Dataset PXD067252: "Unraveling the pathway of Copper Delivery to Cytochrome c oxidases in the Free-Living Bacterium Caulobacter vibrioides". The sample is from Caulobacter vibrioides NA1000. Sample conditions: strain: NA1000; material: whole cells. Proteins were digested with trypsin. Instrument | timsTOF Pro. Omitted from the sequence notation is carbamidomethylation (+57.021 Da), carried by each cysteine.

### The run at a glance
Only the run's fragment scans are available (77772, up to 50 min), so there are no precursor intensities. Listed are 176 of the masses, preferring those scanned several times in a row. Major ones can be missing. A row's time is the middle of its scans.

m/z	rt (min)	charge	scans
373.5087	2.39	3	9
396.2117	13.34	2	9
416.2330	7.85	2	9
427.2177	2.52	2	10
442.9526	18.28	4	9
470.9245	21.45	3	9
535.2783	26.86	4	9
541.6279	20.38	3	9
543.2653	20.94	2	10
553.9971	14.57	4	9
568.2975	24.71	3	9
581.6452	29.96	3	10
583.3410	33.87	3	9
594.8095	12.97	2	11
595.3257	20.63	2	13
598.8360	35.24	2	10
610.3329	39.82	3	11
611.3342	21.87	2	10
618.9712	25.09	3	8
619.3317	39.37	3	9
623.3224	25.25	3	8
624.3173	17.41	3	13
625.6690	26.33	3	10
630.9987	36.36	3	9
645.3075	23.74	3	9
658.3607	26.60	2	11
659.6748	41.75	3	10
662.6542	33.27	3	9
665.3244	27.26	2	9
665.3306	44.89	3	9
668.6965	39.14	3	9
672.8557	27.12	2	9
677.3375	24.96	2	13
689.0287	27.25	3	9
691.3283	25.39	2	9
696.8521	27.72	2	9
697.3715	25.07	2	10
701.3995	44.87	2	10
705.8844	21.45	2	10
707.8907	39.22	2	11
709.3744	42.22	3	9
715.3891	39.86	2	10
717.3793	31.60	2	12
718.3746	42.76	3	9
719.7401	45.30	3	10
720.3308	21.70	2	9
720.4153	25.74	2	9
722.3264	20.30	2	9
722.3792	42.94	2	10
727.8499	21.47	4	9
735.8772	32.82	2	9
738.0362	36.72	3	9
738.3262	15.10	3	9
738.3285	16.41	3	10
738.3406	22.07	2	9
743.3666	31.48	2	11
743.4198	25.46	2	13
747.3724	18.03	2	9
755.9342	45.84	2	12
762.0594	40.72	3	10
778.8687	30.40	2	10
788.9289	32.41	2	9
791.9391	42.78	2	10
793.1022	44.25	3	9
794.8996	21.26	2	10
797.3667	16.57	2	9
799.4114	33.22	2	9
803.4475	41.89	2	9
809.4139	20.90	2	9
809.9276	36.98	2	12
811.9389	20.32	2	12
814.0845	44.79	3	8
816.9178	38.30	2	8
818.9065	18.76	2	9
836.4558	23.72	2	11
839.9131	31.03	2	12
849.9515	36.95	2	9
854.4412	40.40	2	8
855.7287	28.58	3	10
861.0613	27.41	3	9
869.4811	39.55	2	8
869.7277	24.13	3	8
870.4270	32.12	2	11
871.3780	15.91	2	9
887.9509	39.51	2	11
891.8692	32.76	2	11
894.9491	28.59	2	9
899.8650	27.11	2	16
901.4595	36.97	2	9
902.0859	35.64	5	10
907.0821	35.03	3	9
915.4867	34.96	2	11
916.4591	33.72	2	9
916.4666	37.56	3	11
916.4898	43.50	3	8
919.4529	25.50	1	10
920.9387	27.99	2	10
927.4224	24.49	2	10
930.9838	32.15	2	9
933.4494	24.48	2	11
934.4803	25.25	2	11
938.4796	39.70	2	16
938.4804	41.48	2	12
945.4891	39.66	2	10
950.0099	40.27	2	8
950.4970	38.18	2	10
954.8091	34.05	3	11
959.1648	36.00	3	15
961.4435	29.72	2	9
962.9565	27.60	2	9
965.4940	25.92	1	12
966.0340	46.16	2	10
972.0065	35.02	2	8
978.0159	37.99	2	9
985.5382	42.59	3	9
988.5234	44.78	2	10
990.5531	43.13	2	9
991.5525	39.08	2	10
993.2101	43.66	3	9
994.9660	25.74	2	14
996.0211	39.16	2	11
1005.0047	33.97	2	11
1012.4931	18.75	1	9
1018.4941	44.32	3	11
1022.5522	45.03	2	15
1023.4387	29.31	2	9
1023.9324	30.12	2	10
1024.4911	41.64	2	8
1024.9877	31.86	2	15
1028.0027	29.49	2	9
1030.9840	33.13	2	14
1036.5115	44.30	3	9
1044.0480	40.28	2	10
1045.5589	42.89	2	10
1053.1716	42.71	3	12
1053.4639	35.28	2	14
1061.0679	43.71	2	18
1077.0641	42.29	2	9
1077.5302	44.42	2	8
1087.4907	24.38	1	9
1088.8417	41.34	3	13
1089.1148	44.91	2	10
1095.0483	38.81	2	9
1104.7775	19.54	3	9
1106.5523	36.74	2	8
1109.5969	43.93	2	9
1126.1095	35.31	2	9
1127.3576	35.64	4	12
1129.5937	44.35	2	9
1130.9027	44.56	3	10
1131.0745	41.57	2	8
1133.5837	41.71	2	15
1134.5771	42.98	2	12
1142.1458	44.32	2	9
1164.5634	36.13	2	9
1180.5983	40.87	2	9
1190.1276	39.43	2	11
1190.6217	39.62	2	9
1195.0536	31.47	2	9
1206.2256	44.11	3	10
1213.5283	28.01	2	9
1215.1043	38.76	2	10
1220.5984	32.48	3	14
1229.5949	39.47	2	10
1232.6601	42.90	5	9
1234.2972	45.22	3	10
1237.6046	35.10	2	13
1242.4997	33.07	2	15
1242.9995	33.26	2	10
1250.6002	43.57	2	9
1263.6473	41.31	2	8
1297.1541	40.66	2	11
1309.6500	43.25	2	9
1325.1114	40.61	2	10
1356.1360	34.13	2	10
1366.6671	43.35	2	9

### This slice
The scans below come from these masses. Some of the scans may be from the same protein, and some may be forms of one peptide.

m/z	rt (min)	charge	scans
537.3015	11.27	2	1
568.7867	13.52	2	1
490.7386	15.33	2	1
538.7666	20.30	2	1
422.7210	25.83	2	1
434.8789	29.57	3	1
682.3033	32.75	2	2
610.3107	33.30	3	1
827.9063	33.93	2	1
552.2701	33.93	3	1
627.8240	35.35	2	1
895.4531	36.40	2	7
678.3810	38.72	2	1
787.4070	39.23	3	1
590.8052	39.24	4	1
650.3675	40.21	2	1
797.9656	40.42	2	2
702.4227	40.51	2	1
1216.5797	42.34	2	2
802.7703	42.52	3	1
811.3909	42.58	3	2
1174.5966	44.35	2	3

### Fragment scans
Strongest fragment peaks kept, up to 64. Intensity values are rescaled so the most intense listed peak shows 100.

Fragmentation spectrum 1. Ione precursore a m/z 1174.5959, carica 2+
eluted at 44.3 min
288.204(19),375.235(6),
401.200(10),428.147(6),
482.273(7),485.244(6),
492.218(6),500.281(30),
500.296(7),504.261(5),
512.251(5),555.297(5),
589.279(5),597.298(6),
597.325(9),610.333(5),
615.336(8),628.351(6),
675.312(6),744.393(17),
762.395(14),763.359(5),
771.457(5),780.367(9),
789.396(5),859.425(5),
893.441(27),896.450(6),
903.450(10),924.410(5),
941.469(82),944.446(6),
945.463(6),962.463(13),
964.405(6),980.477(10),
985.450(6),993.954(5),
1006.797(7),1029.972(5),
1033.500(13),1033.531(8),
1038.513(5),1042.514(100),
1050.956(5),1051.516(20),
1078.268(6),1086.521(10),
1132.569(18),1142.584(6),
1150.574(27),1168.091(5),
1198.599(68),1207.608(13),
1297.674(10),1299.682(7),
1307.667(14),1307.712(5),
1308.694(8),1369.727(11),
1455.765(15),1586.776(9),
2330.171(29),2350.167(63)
Marked peaks: 288.20 (y2); 500.28 (y4); 628.35 (y5); 941.47 (y8); 1042.51 (y9); 1198.60 (y11); 1297.67 (y12); 1455.77 (y14); 1586.78 (y15); 401.20 (b4); 615.34 (b6); 762.40 (b7); 893.44 (b8); 980.48 (b9); 1051.52 (b10); 1150.57 (b11); 1207.61 (b12); 482.27 (y4-H2O); 610.33 (y5-H2O); 597.33 (b6-H2O); 744.39 (b7-H2O); 962.46 (b9-H2O); 1033.50 (b10-H2O); 1132.57 (b11-H2O)
ID: ISEALTFMSAVGVTPDTQPDLR - confident
From: Phospho-2-dehydro-3-deoxyheptonate aldolase (CCNA_02385, A0A0H3CBY3)

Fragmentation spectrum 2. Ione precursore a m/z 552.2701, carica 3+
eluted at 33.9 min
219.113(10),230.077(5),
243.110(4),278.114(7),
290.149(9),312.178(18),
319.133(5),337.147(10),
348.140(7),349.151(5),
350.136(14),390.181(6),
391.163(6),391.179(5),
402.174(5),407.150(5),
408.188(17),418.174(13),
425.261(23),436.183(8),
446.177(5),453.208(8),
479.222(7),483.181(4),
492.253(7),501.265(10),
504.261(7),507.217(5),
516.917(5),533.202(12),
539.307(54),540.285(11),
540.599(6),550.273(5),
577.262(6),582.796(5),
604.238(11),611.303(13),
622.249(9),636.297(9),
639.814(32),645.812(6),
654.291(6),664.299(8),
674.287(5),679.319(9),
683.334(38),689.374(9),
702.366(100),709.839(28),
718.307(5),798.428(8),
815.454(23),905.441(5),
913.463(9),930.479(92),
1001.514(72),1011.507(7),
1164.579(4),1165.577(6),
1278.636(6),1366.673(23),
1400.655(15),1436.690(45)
Marked peaks: 312.18 (y2); 425.26 (y3); 539.31 (y4); 702.37 (y5); 815.45 (y6); 930.48 (y7); 1001.51 (y8); 501.27 (y8(2+)); 1164.58 (y9); 582.80 (y9(2+)); 611.30 (y10(2+)); 1278.64 (y11); 639.81 (y11(2+)); 683.33 (y12(2+)); 1436.69 (y13); 219.11 (b2); 290.15 (b3); 654.29 (b7); 798.43 (y6-NH3); 913.46 (y7-NH3); 492.25 (y8-H2O(2+)); 709.84 (y13-H2O(2+)); 278.11 (int. YN); 349.15 (int. GGYA); 350.14 (int. YAD); 1165.58 (y9 isotope)
ID: AFASGGYADLYNIHR - confident
From: Phospho-2-dehydro-3-deoxyheptonate aldolase (CCNA_02385, A0A0H3CBY3)

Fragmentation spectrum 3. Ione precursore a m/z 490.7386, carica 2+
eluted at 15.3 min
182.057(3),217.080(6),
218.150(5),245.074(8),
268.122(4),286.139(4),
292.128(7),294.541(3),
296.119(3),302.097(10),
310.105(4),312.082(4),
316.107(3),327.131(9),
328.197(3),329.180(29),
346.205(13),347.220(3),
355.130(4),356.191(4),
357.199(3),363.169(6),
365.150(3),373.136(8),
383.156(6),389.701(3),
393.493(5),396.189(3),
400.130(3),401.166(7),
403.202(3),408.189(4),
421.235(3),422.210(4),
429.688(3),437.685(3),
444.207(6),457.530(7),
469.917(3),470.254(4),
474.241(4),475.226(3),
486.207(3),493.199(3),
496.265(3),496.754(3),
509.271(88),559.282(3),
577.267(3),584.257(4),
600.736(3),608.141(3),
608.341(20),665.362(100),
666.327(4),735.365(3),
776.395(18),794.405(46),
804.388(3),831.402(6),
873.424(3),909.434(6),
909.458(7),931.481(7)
Marked peaks: 218.15 (y2); 346.21 (y3); 509.27 (y4); 608.34 (y5); 665.36 (y6); 794.41 (y7); 909.43 (y8); 373.14 (b4); 328.20 (y3-H2O); 329.18 (y3-NH3); 776.40 (y7-H2O); 286.14 (int. EGV); 292.13 (int. YQ); 302.10 (int. DEG); 363.17 (int. YQA); 401.17 (int. DEGV)
ID: ADEGVYQAK - confident
From: Response regulator PleD (pleD, B8GZM2)

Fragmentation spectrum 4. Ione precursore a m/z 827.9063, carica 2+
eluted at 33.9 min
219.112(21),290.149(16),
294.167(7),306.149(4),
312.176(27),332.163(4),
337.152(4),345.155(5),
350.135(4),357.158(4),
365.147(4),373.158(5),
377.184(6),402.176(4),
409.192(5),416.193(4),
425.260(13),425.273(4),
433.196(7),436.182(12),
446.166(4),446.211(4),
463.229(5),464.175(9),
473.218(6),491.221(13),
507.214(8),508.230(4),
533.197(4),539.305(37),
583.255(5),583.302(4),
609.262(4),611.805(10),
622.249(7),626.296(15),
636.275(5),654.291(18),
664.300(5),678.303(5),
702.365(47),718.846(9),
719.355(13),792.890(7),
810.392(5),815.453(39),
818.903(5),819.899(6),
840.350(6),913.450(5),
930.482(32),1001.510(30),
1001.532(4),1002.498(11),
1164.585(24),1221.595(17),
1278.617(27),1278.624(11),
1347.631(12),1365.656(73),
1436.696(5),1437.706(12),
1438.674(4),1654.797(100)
The same neutral mass as scan 2, at another charge and at about the same time. Shared peaks include scan 2's y4, y5, y6, y7, y8, y9, y11 and y13.
Marked peaks: 312.18 (y2); 425.26 (y3); 539.31 (y4); 702.37 (y5); 815.45 (y6); 930.48 (y7); 1001.51 (y8); 1164.59 (y9); 1221.60 (y10); 1278.62 (y11); 1365.66 (y12); 1436.70 (y13); 718.85 (y13(2+)); 219.11 (b2); 290.15 (b3); 377.18 (b4); 491.22 (b6); 654.29 (b7); 840.35 (b9); 294.17 (y2-H2O); 913.45 (y7-NH3); 1347.63 (y12-H2O); 416.19 (b5-H2O); 473.22 (b6-H2O); 636.28 (b7-H2O); 463.23 (a6); 626.30 (a7); 818.90 (precursor-H2O(2+)); 1654.80 (precursor); 350.14 (int. YAD); 365.15 (int. SGGY)
ID: AFASGGYADLYNIHR - confident
From: Phospho-2-dehydro-3-deoxyheptonate aldolase (CCNA_02385, A0A0H3CBY3)

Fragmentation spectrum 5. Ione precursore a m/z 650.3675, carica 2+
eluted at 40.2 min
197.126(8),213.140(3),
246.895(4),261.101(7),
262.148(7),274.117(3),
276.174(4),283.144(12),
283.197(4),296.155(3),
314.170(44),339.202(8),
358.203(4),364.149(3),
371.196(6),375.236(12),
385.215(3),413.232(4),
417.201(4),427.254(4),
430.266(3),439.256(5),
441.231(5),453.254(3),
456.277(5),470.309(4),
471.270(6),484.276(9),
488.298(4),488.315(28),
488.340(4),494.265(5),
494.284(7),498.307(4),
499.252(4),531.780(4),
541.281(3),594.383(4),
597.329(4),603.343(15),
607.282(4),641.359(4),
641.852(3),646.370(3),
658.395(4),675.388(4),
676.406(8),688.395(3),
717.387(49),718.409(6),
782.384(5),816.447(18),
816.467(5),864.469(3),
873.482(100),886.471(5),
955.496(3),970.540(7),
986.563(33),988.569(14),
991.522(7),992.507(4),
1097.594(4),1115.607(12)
Marked peaks: 262.15 (y2); 375.24 (y3); 488.32 (y4); 603.34 (y5); 717.39 (y6); 816.47 (y7); 873.48 (y8); 986.56 (y9); 1115.61 (y10); 314.17 (b3); 427.25 (b4); 484.28 (b5); 358.20 (y3-NH3); 470.31 (y4-H2O); 1097.59 (y10-H2O); 296.16 (b3-H2O); 456.28 (a5); 641.36 (precursor-H2O(2+)); 641.85 (precursor-NH3(2+))
ID: ALEIGVNDILSR - confident
From: Response regulator PleD (pleD, B8GZM2)

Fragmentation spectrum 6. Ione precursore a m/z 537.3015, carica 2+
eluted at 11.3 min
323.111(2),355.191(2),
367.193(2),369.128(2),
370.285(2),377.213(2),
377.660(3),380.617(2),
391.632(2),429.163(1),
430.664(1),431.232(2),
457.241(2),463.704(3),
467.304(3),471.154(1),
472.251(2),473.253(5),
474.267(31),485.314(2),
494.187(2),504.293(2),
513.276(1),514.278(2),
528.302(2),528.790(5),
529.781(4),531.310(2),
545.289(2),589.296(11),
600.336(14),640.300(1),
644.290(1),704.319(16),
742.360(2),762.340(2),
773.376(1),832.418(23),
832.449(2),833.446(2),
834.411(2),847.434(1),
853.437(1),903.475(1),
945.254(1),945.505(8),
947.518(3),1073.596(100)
Marked peaks: 377.21 (y3); 474.27 (y4); 589.30 (y5); 704.32 (y6); 832.42 (y7); 945.51 (y8); 473.25 (y8(2+)); 370.29 (b3); 485.31 (b4); 600.34 (b5); 457.24 (y4-NH3); 467.30 (b4-H2O); 528.30 (precursor-H2O(2+)); 528.79 (precursor-NH3(2+)); 1073.60 (precursor); 429.16 (int. DDPT)
ID: KLKDDPTTR - confident
From: Response regulator PleD (pleD, B8GZM2)

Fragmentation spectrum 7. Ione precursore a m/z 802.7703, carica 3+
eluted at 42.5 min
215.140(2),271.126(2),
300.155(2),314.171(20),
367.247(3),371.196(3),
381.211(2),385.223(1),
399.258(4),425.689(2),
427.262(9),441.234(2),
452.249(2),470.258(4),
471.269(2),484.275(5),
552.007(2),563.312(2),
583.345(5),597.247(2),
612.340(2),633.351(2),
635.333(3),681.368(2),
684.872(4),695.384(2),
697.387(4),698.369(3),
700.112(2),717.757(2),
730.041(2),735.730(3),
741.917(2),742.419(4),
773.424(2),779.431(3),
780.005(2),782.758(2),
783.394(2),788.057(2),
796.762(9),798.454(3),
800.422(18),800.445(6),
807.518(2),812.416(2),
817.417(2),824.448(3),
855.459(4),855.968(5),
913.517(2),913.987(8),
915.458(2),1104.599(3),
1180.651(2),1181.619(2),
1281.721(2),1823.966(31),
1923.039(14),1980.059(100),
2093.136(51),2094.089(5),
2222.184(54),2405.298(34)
Against scan 5, the neutral mass is about 1106.57 Da heavier. Recurring here: scan 5's b3, b4 and b5. Shifted by that mass: scan 5's y6 to 1823.97 (y16 here), y7 to 1923.04 (y17 here), y8 to 1980.06 (y18 here), y9 to 2093.14 (y19 here), y10 to 2222.18 (y20 here).
Marked peaks: 800.42 (y7); 915.46 (y8); 684.87 (y12(2+)); 855.46 (y15(2+)); 1823.97 (y16); 1923.04 (y17); 1980.06 (y18); 2093.14 (y19); 2222.18 (y20); 314.17 (b3); 427.26 (b4); 484.28 (b5); 583.35 (b6); 697.39 (b7); 812.42 (b8); 1281.72 (b12); 783.39 (y7-NH3); 681.37 (b13-NH3(2+)); 399.26 (a4); 796.76 (precursor-H2O(3+)); 300.16 (int. EIG); 367.25 (int. RPI); 371.20 (int. QEL); 855.97 (y15(2+) isotope)
ID: ALEIGVNDILSRPIDPQELSAR - confident
From: Response regulator PleD (pleD, B8GZM2)

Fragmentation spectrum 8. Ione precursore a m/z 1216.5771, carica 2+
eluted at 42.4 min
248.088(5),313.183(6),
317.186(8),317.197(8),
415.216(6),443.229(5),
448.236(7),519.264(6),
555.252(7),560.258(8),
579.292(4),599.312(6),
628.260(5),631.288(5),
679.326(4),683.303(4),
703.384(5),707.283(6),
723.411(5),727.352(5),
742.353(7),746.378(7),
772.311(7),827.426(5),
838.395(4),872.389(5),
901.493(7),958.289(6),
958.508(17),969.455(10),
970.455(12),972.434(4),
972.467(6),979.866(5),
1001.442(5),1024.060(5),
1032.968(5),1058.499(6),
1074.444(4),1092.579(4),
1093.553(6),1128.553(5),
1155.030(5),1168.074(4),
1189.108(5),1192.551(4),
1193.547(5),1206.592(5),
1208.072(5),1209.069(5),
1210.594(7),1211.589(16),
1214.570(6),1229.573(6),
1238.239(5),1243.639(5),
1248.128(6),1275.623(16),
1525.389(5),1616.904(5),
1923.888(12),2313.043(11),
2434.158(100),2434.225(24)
Marked peaks: 317.20 (y3); 448.24 (y4); 519.26 (y5); 703.38 (y7); 901.49 (y9); 958.51 (y10); 1275.62 (y13); 415.22 (b4); 969.46 (b8); 1208.07 (precursor-NH3(2+)); 970.46 (b8 isotope)
ID: LTAEYYEVSTAMDGPTALAMAAR - fairly confident
From: Response regulator PleD (pleD, B8GZM2)

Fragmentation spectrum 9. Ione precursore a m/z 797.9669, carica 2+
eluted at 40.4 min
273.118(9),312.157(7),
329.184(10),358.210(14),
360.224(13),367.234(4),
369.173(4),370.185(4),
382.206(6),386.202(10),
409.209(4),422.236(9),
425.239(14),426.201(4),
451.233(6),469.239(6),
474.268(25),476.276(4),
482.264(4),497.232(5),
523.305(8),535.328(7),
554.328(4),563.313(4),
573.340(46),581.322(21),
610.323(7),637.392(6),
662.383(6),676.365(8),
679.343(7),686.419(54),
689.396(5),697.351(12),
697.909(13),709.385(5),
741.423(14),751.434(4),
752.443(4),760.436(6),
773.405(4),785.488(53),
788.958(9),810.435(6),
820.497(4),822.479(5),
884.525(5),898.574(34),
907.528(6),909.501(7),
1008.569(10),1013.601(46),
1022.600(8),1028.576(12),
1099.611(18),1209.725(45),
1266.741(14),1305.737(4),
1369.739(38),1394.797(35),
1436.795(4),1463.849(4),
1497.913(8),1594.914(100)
Marked peaks: 360.22 (y4); 474.27 (y5); 573.34 (y6); 686.42 (y7); 785.49 (y8); 898.57 (y9); 1013.60 (y10); 1209.73 (y12); 1266.74 (y13); 662.38 (y14(2+)); 1394.80 (y15); 697.91 (y15(2+)); 741.42 (y16(2+)); 329.18 (b4); 386.20 (b5); 697.35 (b8); 810.44 (b9); 909.50 (b10); 1022.60 (b11); 1305.74 (y14-H2O); 689.40 (y15-NH3(2+)); 679.34 (b8-H2O); 358.21 (a5); 788.96 (precursor-H2O(2+)); 1594.91 (precursor); 273.12 (int. SAGG); 312.16 (int. PVD); 425.24 (int. PVDL); 637.39 (int. PVDLVI)
ID: ISAGGPVDLVIVNAAAK - confident
From: Response regulator PleD (pleD, B8GZM2)

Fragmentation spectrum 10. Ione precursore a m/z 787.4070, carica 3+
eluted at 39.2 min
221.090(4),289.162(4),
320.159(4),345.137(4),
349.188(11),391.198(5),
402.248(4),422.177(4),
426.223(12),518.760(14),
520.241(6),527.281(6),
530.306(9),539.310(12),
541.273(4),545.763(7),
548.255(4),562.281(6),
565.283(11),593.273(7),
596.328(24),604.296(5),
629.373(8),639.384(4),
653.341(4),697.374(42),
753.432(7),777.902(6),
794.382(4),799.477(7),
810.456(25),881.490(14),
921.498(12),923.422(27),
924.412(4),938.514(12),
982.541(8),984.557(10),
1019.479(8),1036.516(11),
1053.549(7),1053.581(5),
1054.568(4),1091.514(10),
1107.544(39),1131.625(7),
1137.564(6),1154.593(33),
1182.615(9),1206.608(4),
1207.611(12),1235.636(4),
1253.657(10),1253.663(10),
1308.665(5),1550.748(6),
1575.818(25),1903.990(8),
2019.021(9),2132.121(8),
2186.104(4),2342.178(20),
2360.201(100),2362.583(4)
Marked peaks: 289.16 (y2); 426.22 (y3); 539.31 (y4); 596.33 (y5); 697.37 (y6); 349.19 (y6(2+)); 810.46 (y7); 938.51 (y8); 1053.55 (y9); 527.28 (y9(2+)); 1154.59 (y10); 1253.66 (y11); 1903.99 (y17); 2019.02 (y18); 2132.12 (y19); 794.38 (b7); 923.42 (b8); 1036.52 (b9); 518.76 (b9(2+)); 1107.54 (b10); 1206.61 (b11); 1550.75 (b14); 2186.10 (b20); 921.50 (y8-NH3); 1137.56 (y10-NH3); 1235.64 (y11-H2O); 1019.48 (b9-NH3); 545.76 (b10-NH3(2+)); 2360.20 (precursor)
ID: NNLDHSLELAVTDQLTGLHNR - confident
From: Response regulator PleD (pleD, B8GZM2)
Likely interfering peptide: GYVAEATGANVFFVK/2 at m/z 786.91, with 320.16 (b3); 391.20 (b4); 520.24 (b5); 639.38 (y5); 753.43 (y6); 881.49 (y8); 982.54 (y9); 1053.58 (y10); 1182.62 (y11)

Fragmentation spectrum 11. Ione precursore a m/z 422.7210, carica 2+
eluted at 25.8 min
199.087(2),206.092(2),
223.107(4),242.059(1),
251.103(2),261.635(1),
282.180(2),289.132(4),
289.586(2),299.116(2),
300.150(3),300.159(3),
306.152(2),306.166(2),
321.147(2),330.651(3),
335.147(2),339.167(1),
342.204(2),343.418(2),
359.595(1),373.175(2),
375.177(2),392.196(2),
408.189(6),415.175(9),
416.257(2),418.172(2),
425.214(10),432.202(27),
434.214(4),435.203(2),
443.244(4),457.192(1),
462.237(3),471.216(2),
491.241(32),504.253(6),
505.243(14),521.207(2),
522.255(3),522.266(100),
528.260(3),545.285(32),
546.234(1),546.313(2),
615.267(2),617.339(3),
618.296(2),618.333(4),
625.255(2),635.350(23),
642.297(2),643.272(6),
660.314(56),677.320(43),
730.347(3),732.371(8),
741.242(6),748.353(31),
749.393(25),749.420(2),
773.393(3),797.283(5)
Marked peaks: 335.15 (y2); 432.20 (y3); 545.29 (y4); 660.31 (y5); 773.39 (y6); 300.16 (b3); 415.18 (y3-NH3); 528.26 (y4-NH3); 642.30 (y5-H2O); 342.20 (int. IDL)
ID: AIDLPCR - confident
From: Response regulator PleD (pleD, B8GZM2)

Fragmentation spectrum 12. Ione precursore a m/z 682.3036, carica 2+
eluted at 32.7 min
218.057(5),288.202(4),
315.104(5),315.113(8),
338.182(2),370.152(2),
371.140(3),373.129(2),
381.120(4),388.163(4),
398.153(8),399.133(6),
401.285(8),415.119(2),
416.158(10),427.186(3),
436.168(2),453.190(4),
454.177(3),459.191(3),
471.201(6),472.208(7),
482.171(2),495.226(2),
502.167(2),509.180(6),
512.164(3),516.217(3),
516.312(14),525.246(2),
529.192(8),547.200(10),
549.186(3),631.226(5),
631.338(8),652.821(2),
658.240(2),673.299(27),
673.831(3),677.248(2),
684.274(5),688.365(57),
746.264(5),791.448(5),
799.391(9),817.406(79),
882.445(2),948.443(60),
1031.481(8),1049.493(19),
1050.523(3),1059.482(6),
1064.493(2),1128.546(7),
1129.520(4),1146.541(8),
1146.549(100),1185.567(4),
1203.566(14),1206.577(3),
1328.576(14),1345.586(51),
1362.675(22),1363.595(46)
Marked peaks: 288.20 (y2); 401.29 (y3); 516.31 (y4); 631.34 (y5); 688.37 (y6); 817.41 (y7); 948.44 (y8); 1049.49 (y9); 525.25 (y9(2+)); 1146.55 (y10); 1203.57 (y11); 218.06 (b2); 315.11 (b3); 416.16 (b4); 547.20 (b5); 799.39 (y7-H2O); 1031.48 (y9-H2O); 1128.55 (y10-H2O); 1129.52 (y10-NH3); 1185.57 (y11-H2O); 398.15 (b4-H2O); 529.19 (b5-H2O); 658.24 (b6-H2O); 388.16 (a4); 673.30 (precursor-H2O(2+)); 1363.60 (precursor); 459.19 (int. PTME)
ID: CGPTMEGDDLLR - confident
From: Phospho-2-dehydro-3-deoxyheptonate aldolase (CCNA_02385, A0A0H3CBY3)

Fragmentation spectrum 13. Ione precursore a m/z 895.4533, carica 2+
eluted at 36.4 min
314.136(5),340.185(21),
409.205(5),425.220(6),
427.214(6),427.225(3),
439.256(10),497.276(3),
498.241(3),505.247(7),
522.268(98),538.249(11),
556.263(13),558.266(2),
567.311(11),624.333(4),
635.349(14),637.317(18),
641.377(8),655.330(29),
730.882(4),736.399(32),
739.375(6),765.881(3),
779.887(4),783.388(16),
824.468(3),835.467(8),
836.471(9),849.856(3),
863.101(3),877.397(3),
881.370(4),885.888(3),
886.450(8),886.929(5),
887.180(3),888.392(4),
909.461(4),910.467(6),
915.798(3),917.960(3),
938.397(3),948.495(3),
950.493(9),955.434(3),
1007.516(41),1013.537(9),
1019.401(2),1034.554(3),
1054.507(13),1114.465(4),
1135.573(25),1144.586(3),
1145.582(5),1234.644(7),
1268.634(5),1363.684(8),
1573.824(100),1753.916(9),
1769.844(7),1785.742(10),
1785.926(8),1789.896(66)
Marked peaks: 522.27 (y4); 635.35 (y5); 736.40 (y6); 835.47 (y7); 950.49 (y8); 1007.52 (y9); 1135.57 (y10); 1234.64 (y11); 1363.68 (y12); 1573.82 (y14); 314.14 (b3); 427.21 (b4); 556.26 (b5); 655.33 (b6); 783.39 (b7); 955.43 (b9); 1054.51 (b10); 1268.63 (b12); 409.21 (b4-H2O); 538.25 (b5-H2O); 637.32 (b6-H2O); 886.45 (precursor-H2O(2+)); 886.93 (precursor-NH3(2+)); 1789.90 (precursor); 340.19 (int. EPI); 439.26 (int. PIEV); 567.31 (int. PIEVQ); 624.33 (int. PIEVQG); 836.47 (y7 isotope)
ID: SEPIEVQGDVTLPSYR - confident
From: Phospho-2-dehydro-3-deoxyheptonate aldolase (CCNA_02385, A0A0H3CBY3)

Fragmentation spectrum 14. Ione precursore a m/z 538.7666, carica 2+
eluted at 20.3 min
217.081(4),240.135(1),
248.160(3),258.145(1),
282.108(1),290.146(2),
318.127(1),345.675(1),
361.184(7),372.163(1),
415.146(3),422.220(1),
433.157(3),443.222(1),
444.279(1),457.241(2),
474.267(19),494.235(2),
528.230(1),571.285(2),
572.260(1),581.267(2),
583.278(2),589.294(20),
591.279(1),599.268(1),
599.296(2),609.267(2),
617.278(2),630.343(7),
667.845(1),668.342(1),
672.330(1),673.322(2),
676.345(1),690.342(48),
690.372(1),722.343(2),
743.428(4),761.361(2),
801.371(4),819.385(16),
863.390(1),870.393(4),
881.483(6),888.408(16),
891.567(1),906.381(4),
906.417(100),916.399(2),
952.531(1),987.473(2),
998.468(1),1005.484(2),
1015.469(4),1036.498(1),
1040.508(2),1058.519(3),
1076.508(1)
Marked peaks: 290.15 (y2); 361.18 (y3); 474.27 (y4); 589.29 (y5); 690.34 (y6); 345.68 (y6(2+)); 819.39 (y7); 906.42 (y8); 1005.48 (y9); 258.15 (b3); 457.24 (y4-NH3); 571.29 (y5-H2O); 672.33 (y6-H2O); 673.32 (y6-NH3); 801.37 (y7-H2O); 888.41 (y8-H2O); 987.47 (y9-H2O); 240.14 (b3-H2O); 217.08 (int. SE); 318.13 (int. SET); 433.16 (int. SETD)
ID: AVSETDLADR - confident
From: Phospho-2-dehydro-3-deoxyheptonate aldolase (CCNA_02385, A0A0H3CBY3)

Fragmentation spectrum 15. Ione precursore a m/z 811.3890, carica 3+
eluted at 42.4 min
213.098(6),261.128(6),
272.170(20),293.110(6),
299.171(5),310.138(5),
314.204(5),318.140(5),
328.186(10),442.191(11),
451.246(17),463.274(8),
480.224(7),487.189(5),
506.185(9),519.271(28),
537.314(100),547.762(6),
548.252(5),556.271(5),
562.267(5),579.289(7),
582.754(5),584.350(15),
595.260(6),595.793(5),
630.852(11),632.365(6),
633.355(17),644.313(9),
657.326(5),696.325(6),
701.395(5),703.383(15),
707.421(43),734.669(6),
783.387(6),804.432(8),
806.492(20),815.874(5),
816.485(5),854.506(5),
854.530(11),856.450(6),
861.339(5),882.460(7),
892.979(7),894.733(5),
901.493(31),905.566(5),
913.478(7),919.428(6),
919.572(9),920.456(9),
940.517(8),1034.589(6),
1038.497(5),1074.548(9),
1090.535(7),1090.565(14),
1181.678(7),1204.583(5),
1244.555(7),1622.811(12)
The same neutral mass as scan 8, at another charge and at about the same time. Recurring here: scan 8's y5, y7 and y9.
Marked peaks: 519.27 (y5); 632.37 (y6); 703.38 (y7); 804.43 (y8); 901.49 (y9); 451.25 (y9(2+)); 1204.58 (y12); 940.52 (y10-H2O); 919.43 (y18-NH3(2+)); 1038.50 (b9-H2O)
ID: LTAEYYEVSTAMDGPTALAMAAR - fairly confident
From: Response regulator PleD (pleD, B8GZM2)

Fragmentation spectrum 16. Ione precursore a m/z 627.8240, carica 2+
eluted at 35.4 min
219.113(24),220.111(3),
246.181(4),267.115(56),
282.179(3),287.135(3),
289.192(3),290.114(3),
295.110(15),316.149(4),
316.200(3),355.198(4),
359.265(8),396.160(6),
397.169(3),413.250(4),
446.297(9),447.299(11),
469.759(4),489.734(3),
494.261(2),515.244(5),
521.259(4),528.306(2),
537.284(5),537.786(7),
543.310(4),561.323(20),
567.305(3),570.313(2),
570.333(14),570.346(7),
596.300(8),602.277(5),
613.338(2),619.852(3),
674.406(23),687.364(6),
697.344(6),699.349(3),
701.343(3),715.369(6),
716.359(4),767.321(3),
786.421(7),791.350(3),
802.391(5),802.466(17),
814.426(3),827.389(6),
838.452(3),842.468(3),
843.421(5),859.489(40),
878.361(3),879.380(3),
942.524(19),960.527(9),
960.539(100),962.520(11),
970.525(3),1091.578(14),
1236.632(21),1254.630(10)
Marked peaks: 246.18 (y2); 359.27 (y3); 446.30 (y4); 561.32 (y5); 674.41 (y6); 802.47 (y7); 859.49 (y8); 960.54 (y9); 1091.58 (y10); 295.11 (b2); 396.16 (b3); 543.31 (y5-H2O); 842.47 (y8-NH3); 942.52 (y9-H2O); 537.28 (y10-H2O(2+)); 878.36 (b8-H2O); 267.12 (a2); 287.14 (int. TGQ); 290.11 (int. MTG); 316.15 (int. LDS); 537.79 (y10-H2O(2+) isotope)
ID: YMTGQLDSLVK - confident
From: Response regulator PleD (pleD, B8GZM2)

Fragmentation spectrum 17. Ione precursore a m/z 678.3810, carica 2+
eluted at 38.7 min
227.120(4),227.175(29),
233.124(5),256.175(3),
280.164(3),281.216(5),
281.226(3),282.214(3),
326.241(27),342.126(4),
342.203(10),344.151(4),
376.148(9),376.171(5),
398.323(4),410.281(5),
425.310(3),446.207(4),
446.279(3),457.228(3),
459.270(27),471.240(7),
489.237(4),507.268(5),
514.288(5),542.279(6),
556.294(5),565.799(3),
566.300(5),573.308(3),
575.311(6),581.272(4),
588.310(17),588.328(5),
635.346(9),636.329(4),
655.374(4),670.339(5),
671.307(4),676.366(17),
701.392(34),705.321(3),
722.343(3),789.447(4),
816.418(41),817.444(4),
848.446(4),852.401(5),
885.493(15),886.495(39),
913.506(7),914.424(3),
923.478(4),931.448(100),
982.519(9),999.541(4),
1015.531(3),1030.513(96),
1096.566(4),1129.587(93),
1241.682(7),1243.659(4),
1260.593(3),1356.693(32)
Marked peaks: 459.27 (y4); 588.31 (y5); 701.39 (y6); 816.42 (y7); 931.45 (y8); 1030.51 (y9); 1129.59 (y10); 227.18 (b2); 326.24 (b3); 425.31 (b4); 655.37 (b6); 256.18 (y2-H2O); 914.42 (y8-NH3); 556.29 (y10-H2O(2+))
ID: ILVVDDIEANVR - confident
From: Response regulator PleD (pleD, B8GZM2)
Likely interfering peptide: ILDEPLTEALSR/2 at m/z 678.87, with 342.20 (b3); 575.31 (y5); 676.37 (y6); 789.45 (y7); 886.50 (y8); 1243.66 (y11)

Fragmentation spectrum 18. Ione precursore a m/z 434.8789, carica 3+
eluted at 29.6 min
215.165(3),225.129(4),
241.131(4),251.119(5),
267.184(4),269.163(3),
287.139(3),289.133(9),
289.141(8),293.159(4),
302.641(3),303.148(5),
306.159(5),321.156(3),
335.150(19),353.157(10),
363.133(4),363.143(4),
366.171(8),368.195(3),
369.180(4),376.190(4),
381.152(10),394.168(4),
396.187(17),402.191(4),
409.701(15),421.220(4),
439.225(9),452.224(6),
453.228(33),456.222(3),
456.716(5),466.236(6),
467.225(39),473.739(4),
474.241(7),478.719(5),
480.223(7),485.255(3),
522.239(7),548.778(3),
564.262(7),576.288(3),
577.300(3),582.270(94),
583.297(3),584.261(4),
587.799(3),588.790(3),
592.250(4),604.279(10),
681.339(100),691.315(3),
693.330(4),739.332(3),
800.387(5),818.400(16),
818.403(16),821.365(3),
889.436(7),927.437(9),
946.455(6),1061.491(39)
Marked peaks: 306.16 (y2); 453.23 (y3); 582.27 (y4); 681.34 (y5); 818.40 (y6); 409.70 (y6(2+)); 889.44 (y7); 946.46 (y8); 1061.49 (y9); 289.13 (y2-NH3); 564.26 (y4-H2O); 800.39 (y6-H2O); 522.24 (y9-H2O(2+)); 396.19 (b4-H2O); 467.23 (b5-H2O); 604.28 (b6-H2O); 376.19 (int. VEF); 381.15 (int. DGAH)
ID: QLDGAHVEFMR - confident
From: Phospho-2-dehydro-3-deoxyheptonate aldolase (CCNA_02385, A0A0H3CBY3)

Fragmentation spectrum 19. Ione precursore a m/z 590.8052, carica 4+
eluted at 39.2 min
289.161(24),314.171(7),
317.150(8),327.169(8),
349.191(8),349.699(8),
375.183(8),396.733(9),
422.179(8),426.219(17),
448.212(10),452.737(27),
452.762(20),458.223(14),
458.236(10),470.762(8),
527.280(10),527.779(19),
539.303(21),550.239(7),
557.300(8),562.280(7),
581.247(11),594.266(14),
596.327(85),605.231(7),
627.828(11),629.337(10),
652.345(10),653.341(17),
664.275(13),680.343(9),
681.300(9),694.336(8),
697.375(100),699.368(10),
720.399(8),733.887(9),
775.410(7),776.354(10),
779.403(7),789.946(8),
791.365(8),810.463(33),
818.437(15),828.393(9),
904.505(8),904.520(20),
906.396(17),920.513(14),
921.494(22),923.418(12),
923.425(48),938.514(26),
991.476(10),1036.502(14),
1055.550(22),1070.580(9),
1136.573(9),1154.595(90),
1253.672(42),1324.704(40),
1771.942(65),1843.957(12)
Same neutral mass as scan 10, in a different charge state and at about the same time. Recurring here: that scan's y5, y6, y6(2+), y7, y8, y9(2+), y10 and y11.
Marked peaks: 289.16 (y2); 426.22 (y3); 539.30 (y4); 596.33 (y5); 697.38 (y6); 349.19 (y6(2+)); 810.46 (y7); 938.51 (y8); 527.28 (y9(2+)); 1154.60 (y10); 1253.67 (y11); 1324.70 (y12); 594.27 (b5); 681.30 (b6); 923.43 (b8); 1036.50 (b9); 680.34 (y6-NH3); 396.73 (y7-H2O(2+)); 920.51 (y8-H2O); 921.49 (y8-NH3); 1136.57 (y10-H2O); 775.41 (y14-NH3(2+)); 664.28 (b6-NH3); 776.35 (b7-H2O); 906.40 (b8-NH3); 314.17 (int. ELA); 458.22 (int. TDQL)
ID: NNLDHSLELAVTDQLTGLHNR - confident
From: Response regulator PleD (pleD, B8GZM2)

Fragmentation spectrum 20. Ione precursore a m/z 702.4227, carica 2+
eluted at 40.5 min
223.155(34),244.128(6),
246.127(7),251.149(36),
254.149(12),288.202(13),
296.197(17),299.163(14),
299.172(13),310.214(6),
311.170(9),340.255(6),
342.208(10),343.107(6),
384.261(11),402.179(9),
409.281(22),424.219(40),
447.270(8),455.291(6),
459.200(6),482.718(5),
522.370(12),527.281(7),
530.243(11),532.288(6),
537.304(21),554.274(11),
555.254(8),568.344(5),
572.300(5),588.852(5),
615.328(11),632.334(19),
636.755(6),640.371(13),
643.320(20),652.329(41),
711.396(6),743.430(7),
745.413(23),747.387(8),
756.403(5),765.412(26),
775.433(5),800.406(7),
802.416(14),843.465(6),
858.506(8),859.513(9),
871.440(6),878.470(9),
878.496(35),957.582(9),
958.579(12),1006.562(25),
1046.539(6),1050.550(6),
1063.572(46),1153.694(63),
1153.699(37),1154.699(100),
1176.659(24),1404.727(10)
Marked peaks: 632.33 (y6); 745.41 (y7); 858.51 (y8); 957.58 (y9); 1153.69 (y11); 251.15 (b2); 447.27 (b4); 568.34 (y11-H2O(2+)); 1154.70 (b11-H2O); 223.16 (a2); 296.20 (int. PVV); 310.21 (int. IPV); 409.28 (int. IPVV); 859.51 (y8 isotope)
ID: HIPVVLITALDGR - fairly confident
From: Response regulator PleD (pleD, B8GZM2)

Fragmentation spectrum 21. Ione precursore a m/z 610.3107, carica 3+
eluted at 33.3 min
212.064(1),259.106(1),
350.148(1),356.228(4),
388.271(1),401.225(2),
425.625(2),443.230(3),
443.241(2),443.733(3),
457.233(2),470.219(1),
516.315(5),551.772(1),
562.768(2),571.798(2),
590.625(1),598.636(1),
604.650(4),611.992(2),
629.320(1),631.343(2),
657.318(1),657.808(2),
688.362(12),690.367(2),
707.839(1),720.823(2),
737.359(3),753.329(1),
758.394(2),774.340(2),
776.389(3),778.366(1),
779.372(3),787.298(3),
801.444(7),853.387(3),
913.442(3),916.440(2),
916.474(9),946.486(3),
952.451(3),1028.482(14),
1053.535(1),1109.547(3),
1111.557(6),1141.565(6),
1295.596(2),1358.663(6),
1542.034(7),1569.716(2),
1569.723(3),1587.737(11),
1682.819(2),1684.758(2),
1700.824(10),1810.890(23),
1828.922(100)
Marked peaks: 516.32 (y4); 631.34 (y5); 688.36 (y6); 801.44 (y7); 401.23 (y7(2+)); 916.47 (y8); 1053.54 (y9); 629.32 (y11(2+)); 1358.66 (y12); 737.36 (y13(2+)); 1587.74 (y14); 1700.82 (y15); 356.23 (b3); 776.39 (b7); 913.44 (b8); 457.23 (b8(2+)); 1028.48 (b9); 1141.57 (b10); 657.32 (b12(2+)); 1569.72 (y14-H2O); 1682.82 (y15-H2O); 758.39 (b7-H2O); 562.77 (b10-NH3(2+)); 1295.60 (b12-H2O); 1828.92 (precursor)
ID: KINDTFGHDIGDEVLR - confident
From: Response regulator PleD (pleD, B8GZM2)

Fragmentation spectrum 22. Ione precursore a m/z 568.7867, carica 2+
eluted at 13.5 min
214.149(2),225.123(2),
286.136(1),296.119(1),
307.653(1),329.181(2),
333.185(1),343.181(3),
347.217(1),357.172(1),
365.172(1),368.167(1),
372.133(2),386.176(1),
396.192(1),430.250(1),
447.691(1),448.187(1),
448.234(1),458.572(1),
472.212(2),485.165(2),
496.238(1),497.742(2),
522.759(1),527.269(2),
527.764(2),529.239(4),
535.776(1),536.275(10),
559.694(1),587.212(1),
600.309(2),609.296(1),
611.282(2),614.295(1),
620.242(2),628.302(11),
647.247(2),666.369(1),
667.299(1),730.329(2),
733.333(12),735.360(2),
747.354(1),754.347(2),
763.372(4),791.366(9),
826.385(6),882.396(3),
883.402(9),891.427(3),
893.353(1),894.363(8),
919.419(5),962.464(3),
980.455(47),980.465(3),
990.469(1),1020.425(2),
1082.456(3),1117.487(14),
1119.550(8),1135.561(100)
Marked peaks: 333.19 (y6(2+)); 980.47 (y9); 472.21 (b4); 529.24 (b5); 628.30 (b6); 791.37 (b7); 396.19 (b7(2+)); 919.42 (b8); 990.47 (b9); 329.18 (y3-NH3); 891.43 (y8-H2O); 962.46 (y9-H2O); 611.28 (b6-NH3); 600.31 (a6); 763.37 (a7)
ID: RADEGVYQAK - fairly confident
From: Response regulator PleD (pleD, B8GZM2)
Likely interfering peptide: GVPGPDGSHTGR/2 at m/z 568.77, with 614.30 (y6); 667.30 (b8); 883.40 (y9); 980.46 (y10)

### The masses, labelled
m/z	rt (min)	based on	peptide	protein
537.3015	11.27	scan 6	KLKDDPTTR	pleD
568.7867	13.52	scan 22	RADEGVYQAK	pleD
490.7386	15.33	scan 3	ADEGVYQAK	pleD
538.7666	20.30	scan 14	AVSETDLADR	Phospho-2-dehydro-3-deoxyheptonate aldolase (A0A0H3CBY3)
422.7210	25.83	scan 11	AIDLPCR	pleD
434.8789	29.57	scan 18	QLDGAHVEFMR	Phospho-2-dehydro-3-deoxyheptonate aldolase (A0A0H3CBY3)
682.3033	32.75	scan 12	CGPTMEGDDLLR	Phospho-2-dehydro-3-deoxyheptonate aldolase (A0A0H3CBY3)
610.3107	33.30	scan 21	KINDTFGHDIGDEVLR	pleD
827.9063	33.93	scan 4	AFASGGYADLYNIHR	Phospho-2-dehydro-3-deoxyheptonate aldolase (A0A0H3CBY3)
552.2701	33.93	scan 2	AFASGGYADLYNIHR	Phospho-2-dehydro-3-deoxyheptonate aldolase (A0A0H3CBY3)
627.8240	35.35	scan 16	YMTGQLDSLVK	pleD
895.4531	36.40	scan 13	SEPIEVQGDVTLPSYR	Phospho-2-dehydro-3-deoxyheptonate aldolase (A0A0H3CBY3)
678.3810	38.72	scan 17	ILVVDDIEANVR	pleD
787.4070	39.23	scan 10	NNLDHSLELAVTDQLTGLHNR	pleD
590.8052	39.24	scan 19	NNLDHSLELAVTDQLTGLHNR	pleD
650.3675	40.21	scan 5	ALEIGVNDILSR	pleD
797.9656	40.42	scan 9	ISAGGPVDLVIVNAAAK	pleD
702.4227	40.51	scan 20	HIPVVLITALDGR	pleD
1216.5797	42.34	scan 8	LTAEYYEVSTAMDGPTALAMAAR	pleD
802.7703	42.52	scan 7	ALEIGVNDILSRPIDPQELSAR	pleD
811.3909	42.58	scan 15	LTAEYYEVSTAMDGPTALAMAAR	pleD
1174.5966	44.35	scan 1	ISEALTFMSAVGVTPDTQPDLR	Phospho-2-dehydro-3-deoxyheptonate aldolase (A0A0H3CBY3)

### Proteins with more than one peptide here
- Scans 1, 2, 4, 12, 13, 14 and 18: 6 peptides of Phospho-2-dehydro-3-deoxyheptonate aldolase (CCNA_02385, A0A0H3CBY3). These scans cover residues 119-134, 171-185, 207-228, 273-283, 293-304 and 412-421 of its 459 residues.
- Scans 3, 5, 6, 7, 8, 9, 10, 11, 15, 16, 17, 19, 20, 21 and 22: 13 peptides of Response regulator PleD (pleD, B8GZM2). These scans cover residues 5-16, 22-44, 67-88, 190-206, 243-264, 280-300, 302-312, 333-348, 360-366 and 433-442 of its 454 residues.